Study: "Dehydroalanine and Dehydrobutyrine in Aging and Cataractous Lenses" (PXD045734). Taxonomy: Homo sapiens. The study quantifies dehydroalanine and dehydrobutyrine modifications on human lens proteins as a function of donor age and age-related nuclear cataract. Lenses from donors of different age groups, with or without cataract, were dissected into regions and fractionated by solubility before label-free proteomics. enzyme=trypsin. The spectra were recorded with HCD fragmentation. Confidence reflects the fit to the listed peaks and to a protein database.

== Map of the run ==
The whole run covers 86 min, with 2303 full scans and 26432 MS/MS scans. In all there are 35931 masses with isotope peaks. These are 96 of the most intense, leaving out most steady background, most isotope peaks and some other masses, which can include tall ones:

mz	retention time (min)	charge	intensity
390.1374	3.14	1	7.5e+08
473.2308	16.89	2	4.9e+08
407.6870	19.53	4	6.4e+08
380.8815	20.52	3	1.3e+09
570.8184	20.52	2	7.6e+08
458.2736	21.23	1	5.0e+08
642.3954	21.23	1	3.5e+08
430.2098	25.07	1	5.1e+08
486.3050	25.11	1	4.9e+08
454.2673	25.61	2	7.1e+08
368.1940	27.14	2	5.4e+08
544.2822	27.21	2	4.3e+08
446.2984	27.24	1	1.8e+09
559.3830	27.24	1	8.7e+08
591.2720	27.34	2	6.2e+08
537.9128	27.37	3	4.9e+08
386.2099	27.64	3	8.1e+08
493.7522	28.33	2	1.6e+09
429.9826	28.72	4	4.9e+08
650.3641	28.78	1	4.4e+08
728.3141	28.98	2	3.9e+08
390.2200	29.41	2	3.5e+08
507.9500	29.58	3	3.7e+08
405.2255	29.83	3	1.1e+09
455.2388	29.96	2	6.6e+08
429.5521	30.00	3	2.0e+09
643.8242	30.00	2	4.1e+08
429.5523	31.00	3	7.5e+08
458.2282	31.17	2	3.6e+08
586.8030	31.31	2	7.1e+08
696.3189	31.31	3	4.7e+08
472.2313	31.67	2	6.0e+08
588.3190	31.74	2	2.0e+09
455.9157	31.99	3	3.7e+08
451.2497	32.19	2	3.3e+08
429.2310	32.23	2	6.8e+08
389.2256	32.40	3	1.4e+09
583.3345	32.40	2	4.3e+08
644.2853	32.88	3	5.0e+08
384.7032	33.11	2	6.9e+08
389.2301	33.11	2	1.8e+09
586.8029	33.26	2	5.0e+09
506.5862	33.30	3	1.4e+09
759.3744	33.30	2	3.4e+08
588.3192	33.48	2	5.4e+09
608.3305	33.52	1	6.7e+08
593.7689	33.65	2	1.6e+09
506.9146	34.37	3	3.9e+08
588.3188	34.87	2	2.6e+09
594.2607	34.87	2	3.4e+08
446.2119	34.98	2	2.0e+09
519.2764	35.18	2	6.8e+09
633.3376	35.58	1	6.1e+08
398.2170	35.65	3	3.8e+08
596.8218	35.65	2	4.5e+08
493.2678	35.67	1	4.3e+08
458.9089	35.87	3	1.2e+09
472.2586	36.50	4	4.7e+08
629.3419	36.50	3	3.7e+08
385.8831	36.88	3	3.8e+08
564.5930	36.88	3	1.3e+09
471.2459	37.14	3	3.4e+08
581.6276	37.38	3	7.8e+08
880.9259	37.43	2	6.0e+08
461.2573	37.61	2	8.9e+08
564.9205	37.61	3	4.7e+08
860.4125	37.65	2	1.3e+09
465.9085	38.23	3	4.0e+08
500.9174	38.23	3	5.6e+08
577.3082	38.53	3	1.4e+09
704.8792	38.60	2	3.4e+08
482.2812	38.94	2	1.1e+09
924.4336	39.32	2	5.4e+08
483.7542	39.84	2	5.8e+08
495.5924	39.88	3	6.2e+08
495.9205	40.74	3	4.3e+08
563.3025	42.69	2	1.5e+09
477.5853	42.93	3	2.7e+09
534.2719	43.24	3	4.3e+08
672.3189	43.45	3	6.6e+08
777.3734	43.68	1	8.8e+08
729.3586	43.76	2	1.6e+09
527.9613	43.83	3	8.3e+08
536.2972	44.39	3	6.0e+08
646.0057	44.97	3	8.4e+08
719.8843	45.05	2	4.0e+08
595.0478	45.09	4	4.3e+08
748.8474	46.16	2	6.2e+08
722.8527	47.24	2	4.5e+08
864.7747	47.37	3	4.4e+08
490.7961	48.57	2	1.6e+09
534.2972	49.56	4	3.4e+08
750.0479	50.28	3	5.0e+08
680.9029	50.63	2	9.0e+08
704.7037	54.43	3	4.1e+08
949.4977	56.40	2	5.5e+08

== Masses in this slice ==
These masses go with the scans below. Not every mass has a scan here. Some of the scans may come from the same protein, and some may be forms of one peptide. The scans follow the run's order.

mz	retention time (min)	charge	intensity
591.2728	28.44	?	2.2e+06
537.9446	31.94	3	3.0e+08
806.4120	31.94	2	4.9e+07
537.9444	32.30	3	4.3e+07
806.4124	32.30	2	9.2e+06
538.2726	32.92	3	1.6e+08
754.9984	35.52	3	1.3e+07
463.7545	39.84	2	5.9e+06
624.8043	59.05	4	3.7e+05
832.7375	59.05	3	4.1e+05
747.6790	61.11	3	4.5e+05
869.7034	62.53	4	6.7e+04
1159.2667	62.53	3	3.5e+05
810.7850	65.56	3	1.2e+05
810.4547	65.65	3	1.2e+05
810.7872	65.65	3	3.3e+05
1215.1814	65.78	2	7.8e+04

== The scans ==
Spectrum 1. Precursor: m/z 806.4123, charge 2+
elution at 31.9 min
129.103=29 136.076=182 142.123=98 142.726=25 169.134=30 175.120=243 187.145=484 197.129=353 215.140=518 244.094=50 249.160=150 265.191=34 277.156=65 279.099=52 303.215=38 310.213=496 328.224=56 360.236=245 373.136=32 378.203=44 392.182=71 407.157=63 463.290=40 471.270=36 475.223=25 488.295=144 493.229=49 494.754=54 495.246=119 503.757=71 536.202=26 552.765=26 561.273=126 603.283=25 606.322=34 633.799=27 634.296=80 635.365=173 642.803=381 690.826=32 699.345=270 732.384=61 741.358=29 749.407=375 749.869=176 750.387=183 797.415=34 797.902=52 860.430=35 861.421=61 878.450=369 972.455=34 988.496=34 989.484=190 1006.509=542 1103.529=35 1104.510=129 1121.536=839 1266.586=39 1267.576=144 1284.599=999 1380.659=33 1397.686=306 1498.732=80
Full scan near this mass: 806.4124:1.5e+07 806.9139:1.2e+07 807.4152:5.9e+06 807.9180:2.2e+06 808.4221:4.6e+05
Peak annotations: 136.08 is Y immonium, 175.12 is y1, 187.15 is a2, 197.13 is b2-H2O, 215.14 is b2, 244.09 is int. DQ, 249.16 is int. IY-CO, 277.16 is int. IY, 279.10 is int. YD, 303.22 is y2, 310.21 is b3-H2O, 328.22 is b3, 360.24 is y3, 373.14 is int. DQE, 378.20 is int. TIY, 392.18 is int. IYD, 407.16 is int. YDQ, 471.27 is y4-NH3, 488.30 is y4, 493.23 is int. TIYD, 494.75 is y8-H2O^2, 495.25 is y8-NH3^2, 503.76 is y8^2, 536.20 is int. YDQE, 561.27 is y9^2, 633.80 is y10-H2O^2, 634.30 is y10-NH3^2, 635.37 is y5, 642.80 is y10^2, 690.83 is y11-NH3^2, 699.35 is y11^2, 732.38 is y6-NH3, 741.36 is y12-NH3^2, 749.41 is y6, 749.87 is y12^2, 797.90 is prec-NH3^2, 861.42 is y7-NH3, 878.45 is y7, 988.50 is y8-H2O, 989.48 is y8-NH3, 1006.51 is y8, 1103.53 is y9-H2O, 1104.51 is y9-NH3, 1121.54 is y9, 1266.59 is y10-H2O, 1267.58 is y10-NH3, 1284.60 is y10, 1380.66 is y11-NH3, 1397.69 is y11, 1498.73 is y12
Likeliest peptide: ITIYDQENFQGKR
Certainty: 0.99
Competing matches: none
Source protein: Beta-crystallin A3 (CRYBA1, P05813)

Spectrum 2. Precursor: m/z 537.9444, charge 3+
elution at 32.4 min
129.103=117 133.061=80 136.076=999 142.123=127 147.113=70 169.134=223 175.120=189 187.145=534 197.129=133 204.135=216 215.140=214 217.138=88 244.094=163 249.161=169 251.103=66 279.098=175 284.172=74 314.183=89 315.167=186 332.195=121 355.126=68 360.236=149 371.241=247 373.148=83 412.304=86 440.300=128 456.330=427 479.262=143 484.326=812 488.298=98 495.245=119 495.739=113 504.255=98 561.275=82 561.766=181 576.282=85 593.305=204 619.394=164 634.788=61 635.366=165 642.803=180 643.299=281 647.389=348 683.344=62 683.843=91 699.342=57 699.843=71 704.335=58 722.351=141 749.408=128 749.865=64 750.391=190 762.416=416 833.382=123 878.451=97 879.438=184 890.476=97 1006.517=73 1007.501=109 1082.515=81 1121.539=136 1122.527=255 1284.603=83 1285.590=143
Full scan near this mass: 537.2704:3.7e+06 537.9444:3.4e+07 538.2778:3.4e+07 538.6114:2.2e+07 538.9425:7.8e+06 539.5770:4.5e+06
The same neutral mass as scan 1, at another charge. The peaks in common include that scan's y7, y8, y9, y9^2, y10, y10^2, y11^2 and y12^2.
Peak annotations: 136.08 is Y immonium, 175.12 is y1, 187.15 is a2, 197.13 is b2-H2O, 215.14 is b2, 314.18 is int. QGK, 360.24 is y3, 488.30 is y4, 495.25 is y8-NH3^2, 561.28 is y9^2, 635.37 is y5, 642.80 is y10^2, 643.30 is y10^2 isotope, 699.34 is y11^2, 699.84 is y11^2 isotope, 749.41 is y6, 749.87 is y12^2, 878.45 is y7, 1006.52 is y8, 1121.54 is y9, 1284.60 is y10
Likeliest peptide: ITIYDQENFQGKR
Certainty: 0.99
Competing matches: none
Source protein: Beta-crystallin A3 (CRYBA1, P05813)

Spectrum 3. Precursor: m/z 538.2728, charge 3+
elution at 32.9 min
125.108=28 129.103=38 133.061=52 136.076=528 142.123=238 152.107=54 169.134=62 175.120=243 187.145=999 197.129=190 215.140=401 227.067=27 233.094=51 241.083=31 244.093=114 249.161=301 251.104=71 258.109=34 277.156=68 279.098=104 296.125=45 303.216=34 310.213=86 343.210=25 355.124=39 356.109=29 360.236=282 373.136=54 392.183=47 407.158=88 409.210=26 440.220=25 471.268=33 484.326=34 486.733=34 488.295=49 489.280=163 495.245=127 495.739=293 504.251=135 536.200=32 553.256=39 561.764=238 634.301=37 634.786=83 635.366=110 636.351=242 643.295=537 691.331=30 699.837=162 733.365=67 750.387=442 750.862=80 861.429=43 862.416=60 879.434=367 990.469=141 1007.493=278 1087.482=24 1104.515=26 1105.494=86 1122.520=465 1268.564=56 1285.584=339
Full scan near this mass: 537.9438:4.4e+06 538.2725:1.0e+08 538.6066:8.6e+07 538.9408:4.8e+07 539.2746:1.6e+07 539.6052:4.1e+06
Relative to scan 2, the neutral mass is about 0.99 Da heavier. Recurring here: scan 2's b2, y1 and y3. Moved by the same mass: that scan's y4 to 489.28, y5 to 636.35, y6 to 750.39, y7 to 879.43, y8 to 1007.49.
Peak annotations: 136.08 is Y immonium, 175.12 is y1, 187.15 is a2, 197.13 is b2-H2O, 215.14 is b2, 244.09 is int. DQ, 249.16 is int. IY-CO, 251.10 is int. YD-CO, 258.11 is int. QE, 277.16 is int. IY, 279.10 is int. YD, 303.22 is y2, 310.21 is b3-H2O, 343.21 is y3-NH3, 355.12 is int. DQE-H2O, 360.24 is y3, 373.14 is int. DQE, 392.18 is int. IYD, 407.16 is int. YDQ, 440.22 is y7^2, 471.27 is y4-H2O, 489.28 is y4, 495.25 is y8-H2O^2, 495.74 is y8-NH3^2, 504.25 is y8^2, 536.20 is int. YDQE, 553.26 is y9-NH3^2, 561.76 is y9^2, 634.79 is y10-NH3^2, 636.35 is y5, 643.30 is y10^2, 691.33 is y11-NH3^2, 699.84 is y11^2, 733.37 is y6-NH3, 750.39 is y6, 861.43 is y7-H2O, 879.43 is y7, 990.47 is y8-NH3, 1007.49 is y8, 1104.52 is y9-H2O, 1105.49 is y9-NH3, 1122.52 is y9, 1268.56 is y10-NH3, 1285.58 is y10
Likeliest peptide: ITIYDQENFQ[+0.9840]GKR
Certainty: 0.80
Competing matches: ITIYDQEN[+0.9840]FQGKR [0.15]
Source protein: Beta-crystallin A3 (CRYBA1, P05813)

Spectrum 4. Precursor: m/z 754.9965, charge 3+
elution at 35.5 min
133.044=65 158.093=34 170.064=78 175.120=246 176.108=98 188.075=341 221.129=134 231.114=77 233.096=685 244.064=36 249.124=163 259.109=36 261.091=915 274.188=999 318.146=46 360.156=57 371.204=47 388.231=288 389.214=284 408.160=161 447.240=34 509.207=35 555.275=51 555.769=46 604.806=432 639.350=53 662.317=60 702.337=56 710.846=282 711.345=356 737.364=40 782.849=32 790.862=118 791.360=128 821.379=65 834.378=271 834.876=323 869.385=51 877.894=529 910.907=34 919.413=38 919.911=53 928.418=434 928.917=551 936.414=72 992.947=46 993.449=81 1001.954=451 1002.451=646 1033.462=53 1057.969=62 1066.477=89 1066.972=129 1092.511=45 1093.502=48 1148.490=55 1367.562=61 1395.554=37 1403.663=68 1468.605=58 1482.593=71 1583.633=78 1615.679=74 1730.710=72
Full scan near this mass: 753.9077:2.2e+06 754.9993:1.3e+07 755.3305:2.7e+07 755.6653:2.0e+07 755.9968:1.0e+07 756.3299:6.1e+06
Peak annotations: 133.04 is C(cam) immonium, 158.09 is y1-NH3, 175.12 is y1, 221.13 is int. FT-CO, 231.11 is int. FT-H2O, 233.10 is a2, 249.12 is int. FT, 261.09 is b2, 274.19 is y2, 371.20 is y3-NH3, 388.23 is y3, 408.16 is b3, 509.21 is b4, 555.28 is y9^2, 604.81 is y10^2, 662.32 is y11^2, 702.34 is y12-NH3^2, 710.85 is y12^2, 711.35 is y12^2 isotope, 737.36 is y6, 790.86 is y13^2, 791.36 is y13^2 isotope, 834.38 is y14^2, 834.88 is y14^2 isotope, 869.39 is y15-NH3^2, 877.89 is y15^2, 919.41 is y16-H2O^2, 919.91 is y16-NH3^2, 928.42 is y16^2, 928.92 is y16^2 isotope, 992.95 is y17-H2O^2, 993.45 is y17-NH3^2, 1001.95 is y17^2, 1002.45 is y17^2 isotope, 1057.97 is y18-NH3^2, 1066.48 is y18^2, 1066.97 is y18^2 isotope, 1092.51 is y9-NH3, 1403.66 is y12-NH3
Likeliest peptide: MEFTSSC[+57.0215]PN[+0.9840]VSERSFDNVR
Certainty: 0.98
Competing matches: none
Source protein: Beta-crystallin A3 (CRYBA1, P05813)

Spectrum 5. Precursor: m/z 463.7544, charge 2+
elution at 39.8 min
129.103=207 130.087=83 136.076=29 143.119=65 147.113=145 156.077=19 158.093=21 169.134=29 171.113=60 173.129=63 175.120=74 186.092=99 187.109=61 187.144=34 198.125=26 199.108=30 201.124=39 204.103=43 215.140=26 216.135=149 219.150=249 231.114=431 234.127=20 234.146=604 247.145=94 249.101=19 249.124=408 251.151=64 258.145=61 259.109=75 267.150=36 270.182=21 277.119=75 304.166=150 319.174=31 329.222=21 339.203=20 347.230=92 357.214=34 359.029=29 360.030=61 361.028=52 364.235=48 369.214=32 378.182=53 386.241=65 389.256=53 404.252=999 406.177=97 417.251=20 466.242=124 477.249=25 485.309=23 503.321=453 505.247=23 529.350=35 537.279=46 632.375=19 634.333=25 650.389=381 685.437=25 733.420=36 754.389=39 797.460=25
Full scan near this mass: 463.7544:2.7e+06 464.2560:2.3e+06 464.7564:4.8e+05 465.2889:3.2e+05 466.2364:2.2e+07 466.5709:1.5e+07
Peak annotations: 129.10 is y1-H2O, 130.09 is y1-NH3, 143.12 is int. GL-CO, 147.11 is y1, 171.11 is int. GL, 173.13 is int. LS-CO, 201.12 is int. LS, 216.14 is y2-H2O, 219.15 is int. FV-CO, 234.15 is y2, 247.15 is int. FV, 249.12 is a2, 258.15 is int. GLS, 259.11 is b2-H2O, 270.18 is int. VGL, 277.12 is b2, 304.17 is int. FVG, 329.22 is y3-H2O, 347.23 is y3, 357.21 is int. VGLS, 386.24 is y4-H2O, 404.25 is y4, 406.18 is b3-H2O, 417.25 is int. FVGL, 485.31 is y5-H2O, 503.32 is y5, 505.25 is b4-H2O, 632.38 is y6-H2O, 650.39 is y6, 797.46 is y7
Likeliest peptide: EFFVGLSK
Certainty: 0.99
Competing matches: none
Source protein: N(G),N(G)-dimethylarginine dimethylaminohydrolase 1 (DDAH1, O94760) (or a close relative)
Probably co-isolated: LHLFENPAFSGR, charge 3, m/z 463.24; its peaks: 175.12 is y1, 251.15 is b2, 319.17 is y3, 364.24 is b3, 466.24 is y4, 537.28 is y5, 634.33 is y6, 754.39 is b6

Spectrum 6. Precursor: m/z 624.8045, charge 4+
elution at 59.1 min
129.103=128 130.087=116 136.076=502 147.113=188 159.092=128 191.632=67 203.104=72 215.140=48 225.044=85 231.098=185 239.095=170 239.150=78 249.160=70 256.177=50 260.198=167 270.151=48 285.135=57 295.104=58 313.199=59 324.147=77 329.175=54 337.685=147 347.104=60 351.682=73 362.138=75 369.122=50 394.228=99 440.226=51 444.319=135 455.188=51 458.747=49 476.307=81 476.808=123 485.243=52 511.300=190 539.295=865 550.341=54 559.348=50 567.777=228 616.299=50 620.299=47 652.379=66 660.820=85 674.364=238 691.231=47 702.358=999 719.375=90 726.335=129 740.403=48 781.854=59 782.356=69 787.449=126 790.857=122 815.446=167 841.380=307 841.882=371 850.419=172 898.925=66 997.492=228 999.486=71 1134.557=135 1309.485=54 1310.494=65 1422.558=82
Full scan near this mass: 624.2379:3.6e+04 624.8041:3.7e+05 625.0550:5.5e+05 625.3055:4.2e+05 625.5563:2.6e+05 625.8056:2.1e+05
Peak annotations: 129.10 is y1-H2O, 130.09 is y1-NH3, 136.08 is Y immonium, 147.11 is y1, 159.09 is W immonium, 203.10 is int. TQ[+0.9840]-CO, 215.14 is int. LT, 231.10 is int. TQ[+0.9840], 239.15 is b2-NH3, 256.18 is b2, 260.20 is y2, 270.15 is b5^2, 285.14 is int. HF, 313.20 is b3, 324.15 is int. WH, 347.10 is int. C[+57.0215]DA, 351.68 is b6^2, 362.14 is int. TQ[+0.9840]M, 440.23 is int. RGPE, 444.32 is y4, 455.19 is int. MWH, 458.75 is b8^2, 511.30 is a5, 539.30 is b5, 559.35 is y5, 567.78 is y9^2, 620.30 is prec-H2O^4, 660.82 is y10^2, 674.36 is a6, 702.36 is b6, 719.38 is y6, 726.34 is y11^2, 781.85 is y12-H2O^2, 782.36 is y12-NH3^2, 787.45 is a7, 790.86 is y12^2, 815.45 is b7, 841.38 is y13^2, 841.88 is y13^2 isotope, 850.42 is y7, 997.49 is y8, 1134.56 is y9
Likeliest peptide: VRGPEYLTQ[+0.9840]MWHFMC[+57.0215]DALIK
Certainty: 0.99
Competing matches: none
Source protein: Importin-5 (IPO5, O00410)

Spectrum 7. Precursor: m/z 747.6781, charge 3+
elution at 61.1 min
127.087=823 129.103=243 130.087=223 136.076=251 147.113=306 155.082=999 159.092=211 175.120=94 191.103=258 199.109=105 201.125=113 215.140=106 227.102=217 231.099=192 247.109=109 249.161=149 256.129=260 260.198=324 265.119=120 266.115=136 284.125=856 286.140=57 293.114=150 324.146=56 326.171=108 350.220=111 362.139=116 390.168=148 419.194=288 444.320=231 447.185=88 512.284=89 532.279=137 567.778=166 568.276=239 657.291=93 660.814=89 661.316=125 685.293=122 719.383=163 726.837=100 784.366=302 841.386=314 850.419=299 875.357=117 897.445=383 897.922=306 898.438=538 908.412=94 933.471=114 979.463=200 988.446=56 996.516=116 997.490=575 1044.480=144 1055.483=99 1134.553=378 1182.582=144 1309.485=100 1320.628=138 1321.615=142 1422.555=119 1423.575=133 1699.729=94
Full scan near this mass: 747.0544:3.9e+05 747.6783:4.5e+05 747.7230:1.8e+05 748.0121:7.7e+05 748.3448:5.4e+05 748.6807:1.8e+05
Relative to scan 6, this peptide measures about 255.18 Da lighter. The peaks in common include that scan's y4, y6, y7, y8, y9, y9^2, y10^2 and y13^2. Shifted by that mass: that scan's b5 to 284.13 (b3 here), b6 to 447.19 (b4 here).
Peak annotations: 127.09 is a2, 129.10 is y1-H2O, 130.09 is y1-NH3, 136.08 is Y immonium, 147.11 is y1, 155.08 is b2, 159.09 is W immonium, 199.11 is int. PE-CO, 215.14 is int. LT, 227.10 is int. PE, 231.10 is int. TQ[+0.9840], 256.13 is a3, 260.20 is y2, 265.12 is int. EY-CO, 266.12 is b3-H2O, 284.13 is b3, 293.11 is int. EY, 324.15 is int. WH, 362.14 is int. TQ[+0.9840]M, 390.17 is int. PEY, 419.19 is a4, 444.32 is y4, 447.19 is b4, 567.78 is y9^2, 660.81 is y10^2, 661.32 is b6, 719.38 is y6, 841.39 is y13^2, 850.42 is y7, 897.92 is y14^2, 979.46 is y15^2, 997.49 is y8, 1134.55 is y9, 1320.63 is y10
Likeliest peptide: GPEYLTQ[+0.9840]MWHFMC[+57.0215]DALIK
Certainty: 0.90
Competing matches: none
Source protein: Importin-5 (IPO5, O00410)

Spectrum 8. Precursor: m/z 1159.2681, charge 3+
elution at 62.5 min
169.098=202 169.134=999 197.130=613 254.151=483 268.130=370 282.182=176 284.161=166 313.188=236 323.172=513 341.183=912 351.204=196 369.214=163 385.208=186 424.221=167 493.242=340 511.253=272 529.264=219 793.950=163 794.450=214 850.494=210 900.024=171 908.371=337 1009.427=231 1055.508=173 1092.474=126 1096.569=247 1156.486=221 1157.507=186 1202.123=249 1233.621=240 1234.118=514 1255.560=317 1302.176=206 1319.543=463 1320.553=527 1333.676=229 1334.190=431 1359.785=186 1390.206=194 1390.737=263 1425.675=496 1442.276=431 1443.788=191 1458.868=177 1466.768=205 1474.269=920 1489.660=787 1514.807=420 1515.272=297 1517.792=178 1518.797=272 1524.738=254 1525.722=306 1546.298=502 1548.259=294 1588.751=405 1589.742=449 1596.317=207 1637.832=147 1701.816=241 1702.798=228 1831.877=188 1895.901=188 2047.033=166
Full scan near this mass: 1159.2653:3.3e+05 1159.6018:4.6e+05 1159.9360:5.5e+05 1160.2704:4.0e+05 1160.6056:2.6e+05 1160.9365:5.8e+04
Peak annotations: 254.15 is int. PVG, 268.13 is b3-H2O, 282.18 is int. PAL, 284.16 is int. SPV, 341.18 is int. SPVG, 369.21 is int. SPAL, 385.21 is b4, 424.22 is b5-H2O, 511.25 is b6-H2O, 529.26 is b6, 908.37 is y8, 1009.43 is y9, 1055.51 is y19^2, 1096.57 is y32^3, 1156.49 is y10, 1233.62 is y23^2, 1234.12 is y23^2 isotope, 1255.56 is y11-CH4SO, 1319.54 is y11, 1320.55 is y11 isotope, 1333.68 is y25^2, 1390.21 is y26^2, 1442.28 is y28-CH4SO^2, 1474.27 is y28^2, 1489.66 is y13, 1517.79 is y29^2, 1524.74 is y14-CH4SO, 1546.30 is y30^2, 1588.75 is y14, 1589.74 is y14 isotope, 1701.82 is y15, 1895.90 is y17
Likeliest peptide: TSPVGSPALSIGLSVTLGHLVGIYFTGC[+57.0215]SM[+15.9949]NPAR
Certainty: 0.90
Competing matches: none
Source protein: Aquaporin-5 (AQP5, P55064)

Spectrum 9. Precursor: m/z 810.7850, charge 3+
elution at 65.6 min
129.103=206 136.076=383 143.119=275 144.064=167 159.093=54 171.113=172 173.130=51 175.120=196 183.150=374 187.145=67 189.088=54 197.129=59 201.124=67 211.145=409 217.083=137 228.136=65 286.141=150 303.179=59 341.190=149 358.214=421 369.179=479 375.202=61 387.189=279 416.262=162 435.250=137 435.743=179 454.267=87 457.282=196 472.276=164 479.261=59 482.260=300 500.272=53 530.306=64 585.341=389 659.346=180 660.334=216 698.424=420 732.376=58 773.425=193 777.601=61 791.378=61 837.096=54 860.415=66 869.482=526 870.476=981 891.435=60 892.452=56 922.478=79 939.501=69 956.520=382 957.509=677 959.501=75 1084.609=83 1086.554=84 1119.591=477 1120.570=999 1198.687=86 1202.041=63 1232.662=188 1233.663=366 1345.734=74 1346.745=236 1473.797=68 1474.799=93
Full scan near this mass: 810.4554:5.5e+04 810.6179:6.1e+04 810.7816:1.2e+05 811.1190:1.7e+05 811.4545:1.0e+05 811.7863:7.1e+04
Peak annotations: 136.08 is Y immonium, 143.12 is a2, 171.11 is b2, 175.12 is y1, 183.15 is int. IP-CO, 189.09 is int. N[+0.9840]T-CO, 211.15 is int. IP, 217.08 is int. N[+0.9840]T, 228.14 is int. VQ, 286.14 is b3, 303.18 is y2, 358.21 is int. PLF, 369.18 is b4-H2O, 375.20 is int. FVQ, 387.19 is b4, 416.26 is y3, 435.74 is y7^2, 457.28 is int. PLFV, 472.28 is a5, 479.26 is y8^2, 482.26 is b5-H2O, 500.27 is b5, 585.34 is int. PLFVQ, 660.33 is y5, 698.42 is int. PLFVQL, 773.43 is y6, 870.48 is y7, 939.50 is y8-H2O, 957.51 is y8, 1084.61 is b10, 1120.57 is y9, 1233.66 is y10, 1346.75 is y11, 1474.80 is y12
Likeliest peptide: GLN[+0.9840]TIPLFVQLLYSPIEN[+0.9840]IQR
Certainty: 0.98
Competing matches: none
Source protein: Catenin beta-1 (CTNNB1, P35222)

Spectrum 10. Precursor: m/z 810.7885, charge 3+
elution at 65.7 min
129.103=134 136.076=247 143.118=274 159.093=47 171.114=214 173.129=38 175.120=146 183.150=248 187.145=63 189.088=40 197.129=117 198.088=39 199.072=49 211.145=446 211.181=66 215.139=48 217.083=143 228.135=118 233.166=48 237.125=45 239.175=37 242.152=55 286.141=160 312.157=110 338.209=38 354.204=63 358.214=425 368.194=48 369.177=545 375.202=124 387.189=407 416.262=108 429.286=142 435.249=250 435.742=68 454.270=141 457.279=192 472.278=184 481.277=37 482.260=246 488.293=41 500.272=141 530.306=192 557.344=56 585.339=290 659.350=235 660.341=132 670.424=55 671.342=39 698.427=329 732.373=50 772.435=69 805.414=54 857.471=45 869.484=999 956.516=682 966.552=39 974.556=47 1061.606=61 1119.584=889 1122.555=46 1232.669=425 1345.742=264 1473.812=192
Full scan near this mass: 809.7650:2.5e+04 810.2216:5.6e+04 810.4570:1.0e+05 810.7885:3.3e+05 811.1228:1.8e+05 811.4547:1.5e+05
Peak annotations: 136.08 is Y immonium, 143.12 is a2, 171.11 is b2, 175.12 is y1, 183.15 is int. IP-CO, 187.15 is int. TI-CO, 189.09 is int. N[+0.9840]T-CO, 197.13 is int. TI-H2O, 199.07 is int. N[+0.9840]T-H2O, 211.15 is int. IP, 215.14 is int. TI, 217.08 is int. N[+0.9840]T, 228.14 is int. VQ, 242.15 is int. QL, 286.14 is b3, 358.21 is int. PLF, 369.18 is b4-H2O, 375.20 is int. FVQ, 387.19 is b4, 416.26 is y3, 435.25 is y7^2, 457.28 is int. PLFV, 472.28 is a5, 482.26 is b5-H2O, 500.27 is b5, 530.31 is y4, 585.34 is int. PLFVQ, 659.35 is y5, 698.43 is int. PLFVQL, 772.44 is y6, 857.47 is b8, 869.48 is y7, 956.52 is y8, 1119.58 is y9, 1232.67 is y10, 1345.74 is y11
Likeliest peptide: GLN[+0.9840]TIPLFVQLLYSPIENIQR selected as M+1
Certainty: 0.90
Competing matches: none
Source protein: Catenin beta-1 (CTNNB1, P35222)

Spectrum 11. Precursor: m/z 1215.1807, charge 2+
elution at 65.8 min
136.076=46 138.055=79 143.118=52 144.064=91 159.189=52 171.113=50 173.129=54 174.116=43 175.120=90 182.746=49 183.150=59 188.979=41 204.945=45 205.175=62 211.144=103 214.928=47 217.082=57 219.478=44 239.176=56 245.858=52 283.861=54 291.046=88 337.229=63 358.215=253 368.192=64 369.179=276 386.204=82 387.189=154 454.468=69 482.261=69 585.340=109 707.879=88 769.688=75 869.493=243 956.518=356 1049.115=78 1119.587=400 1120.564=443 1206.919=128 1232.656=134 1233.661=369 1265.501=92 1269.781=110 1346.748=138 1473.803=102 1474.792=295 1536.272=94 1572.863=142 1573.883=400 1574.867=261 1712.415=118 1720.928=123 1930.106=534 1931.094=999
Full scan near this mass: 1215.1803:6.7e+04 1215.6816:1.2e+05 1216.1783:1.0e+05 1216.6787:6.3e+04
Peak annotations: 136.08 is Y immonium, 143.12 is a2, 171.11 is b2, 175.12 is y1, 183.15 is int. IP-CO, 211.14 is int. IP, 358.22 is int. PLF, 368.19 is b4-H2O, 369.18 is b4-NH3, 386.20 is b4, 482.26 is b5-NH3, 869.49 is y7, 956.52 is y8, 1119.59 is y9, 1232.66 is y10, 1474.79 is y12, 1573.88 is y13, 1720.93 is y14, 1931.09 is y16
Likeliest peptide: GLNTIPLFVQ[+0.9840]LLYSPIENIQR
Certainty: 0.25
Competing matches: none
Source protein: Catenin beta-1 (CTNNB1, P35222), if the peptide is right

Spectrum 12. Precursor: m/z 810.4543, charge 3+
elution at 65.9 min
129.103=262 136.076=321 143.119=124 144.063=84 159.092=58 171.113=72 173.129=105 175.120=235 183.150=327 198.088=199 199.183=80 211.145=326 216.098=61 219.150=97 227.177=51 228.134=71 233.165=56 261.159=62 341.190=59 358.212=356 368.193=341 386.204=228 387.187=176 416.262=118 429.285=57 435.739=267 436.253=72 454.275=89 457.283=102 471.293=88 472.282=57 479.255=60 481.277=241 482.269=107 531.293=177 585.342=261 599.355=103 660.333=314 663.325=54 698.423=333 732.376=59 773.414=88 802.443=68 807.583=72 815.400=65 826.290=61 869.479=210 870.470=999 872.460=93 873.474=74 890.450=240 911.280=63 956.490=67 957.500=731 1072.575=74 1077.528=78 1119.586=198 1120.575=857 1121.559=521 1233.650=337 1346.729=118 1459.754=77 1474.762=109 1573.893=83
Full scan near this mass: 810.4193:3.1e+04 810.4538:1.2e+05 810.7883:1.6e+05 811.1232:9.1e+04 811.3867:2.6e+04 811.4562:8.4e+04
Compared with scan 9, this peptide measures about 0.99 Da lighter. Shared peaks include scan 9's y6, y7, y7^2, y8, y8^2, y9, y10 and y11. Shifted by that mass: that scan's b4 to 386.20.
Peak annotations: 136.08 is Y immonium, 143.12 is a2, 171.11 is b2, 175.12 is y1, 183.15 is int. IP-CO, 198.09 is int. NT-H2O, 199.18 is int. LL-CO, 211.15 is int. IP, 216.10 is int. NT, 227.18 is int. LL, 228.13 is int. LN, 233.17 is int. LF-CO, 261.16 is int. LF, 358.21 is a4, 368.19 is b4-H2O, 386.20 is b4, 416.26 is y3, 435.74 is y7^2, 457.28 is int. PLFV, 479.26 is y8^2, 481.28 is b5-H2O, 531.29 is y4, 585.34 is int. PLFVQ, 660.33 is y5, 698.42 is int. PLFVQL, 773.41 is y6, 870.47 is y7, 957.50 is y8, 1120.58 is y9, 1233.65 is y10, 1346.73 is y11
Likeliest peptide: GLNTIPLFVQLLYSPIEN[+0.9840]IQR
Certainty: 0.95
Competing matches: GLNTIPLFVQLLYSPIENIQ[+0.9840]R [0.05]
Source protein: Catenin beta-1 (CTNNB1, P35222)

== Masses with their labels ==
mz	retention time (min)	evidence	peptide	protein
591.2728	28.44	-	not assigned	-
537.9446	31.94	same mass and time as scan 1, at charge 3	ITIYDQENFQGKR	CRYBA1
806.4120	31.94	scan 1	ITIYDQENFQGKR	CRYBA1
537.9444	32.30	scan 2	ITIYDQENFQGKR	CRYBA1
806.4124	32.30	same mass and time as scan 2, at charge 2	ITIYDQENFQGKR	CRYBA1
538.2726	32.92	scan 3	ITIYDQENFQ[+0.9840]GKR (site uncertain)	CRYBA1
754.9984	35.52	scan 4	MEFTSSC[+57.0215]PN[+0.9840]VSERSFDNVR	CRYBA1
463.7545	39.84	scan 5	EFFVGLSK	DDAH1 (or a close relative)
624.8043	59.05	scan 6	VRGPEYLTQ[+0.9840]MWHFMC[+57.0215]DALIK	IPO5
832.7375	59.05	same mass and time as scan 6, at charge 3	VRGPEYLTQ[+0.9840]MWHFMC[+57.0215]DALIK	IPO5
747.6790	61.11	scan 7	GPEYLTQ[+0.9840]MWHFMC[+57.0215]DALIK	IPO5
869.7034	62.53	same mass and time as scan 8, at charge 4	TSPVGSPALSIGLSVTLGHLVGIYFTGC[+57.0215]SM[+15.9949]NPAR	AQP5
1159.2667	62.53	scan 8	TSPVGSPALSIGLSVTLGHLVGIYFTGC[+57.0215]SM[+15.9949]NPAR	AQP5
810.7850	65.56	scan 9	GLN[+0.9840]TIPLFVQLLYSPIEN[+0.9840]IQR	CTNNB1
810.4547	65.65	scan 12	GLNTIPLFVQLLYSPIEN[+0.9840]IQR (site uncertain)	CTNNB1
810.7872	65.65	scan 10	GLN[+0.9840]TIPLFVQLLYSPIENIQR selected as M+1	CTNNB1
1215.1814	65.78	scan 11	GLNTIPLFVQ[+0.9840]LLYSPIENIQR (only a guess)	CTNNB1, if the peptide is right

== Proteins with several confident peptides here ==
- Scans 1, 2, 3 and 4: 2 peptides of Beta-crystallin A3 (CRYBA1, P05813). These scans cover residues 33-64 of its 215 residues.
- Scans 6 and 7: 2 peptides of Importin-5 (IPO5, O00410). These scans cover residues 736-755 of its 1097 residues.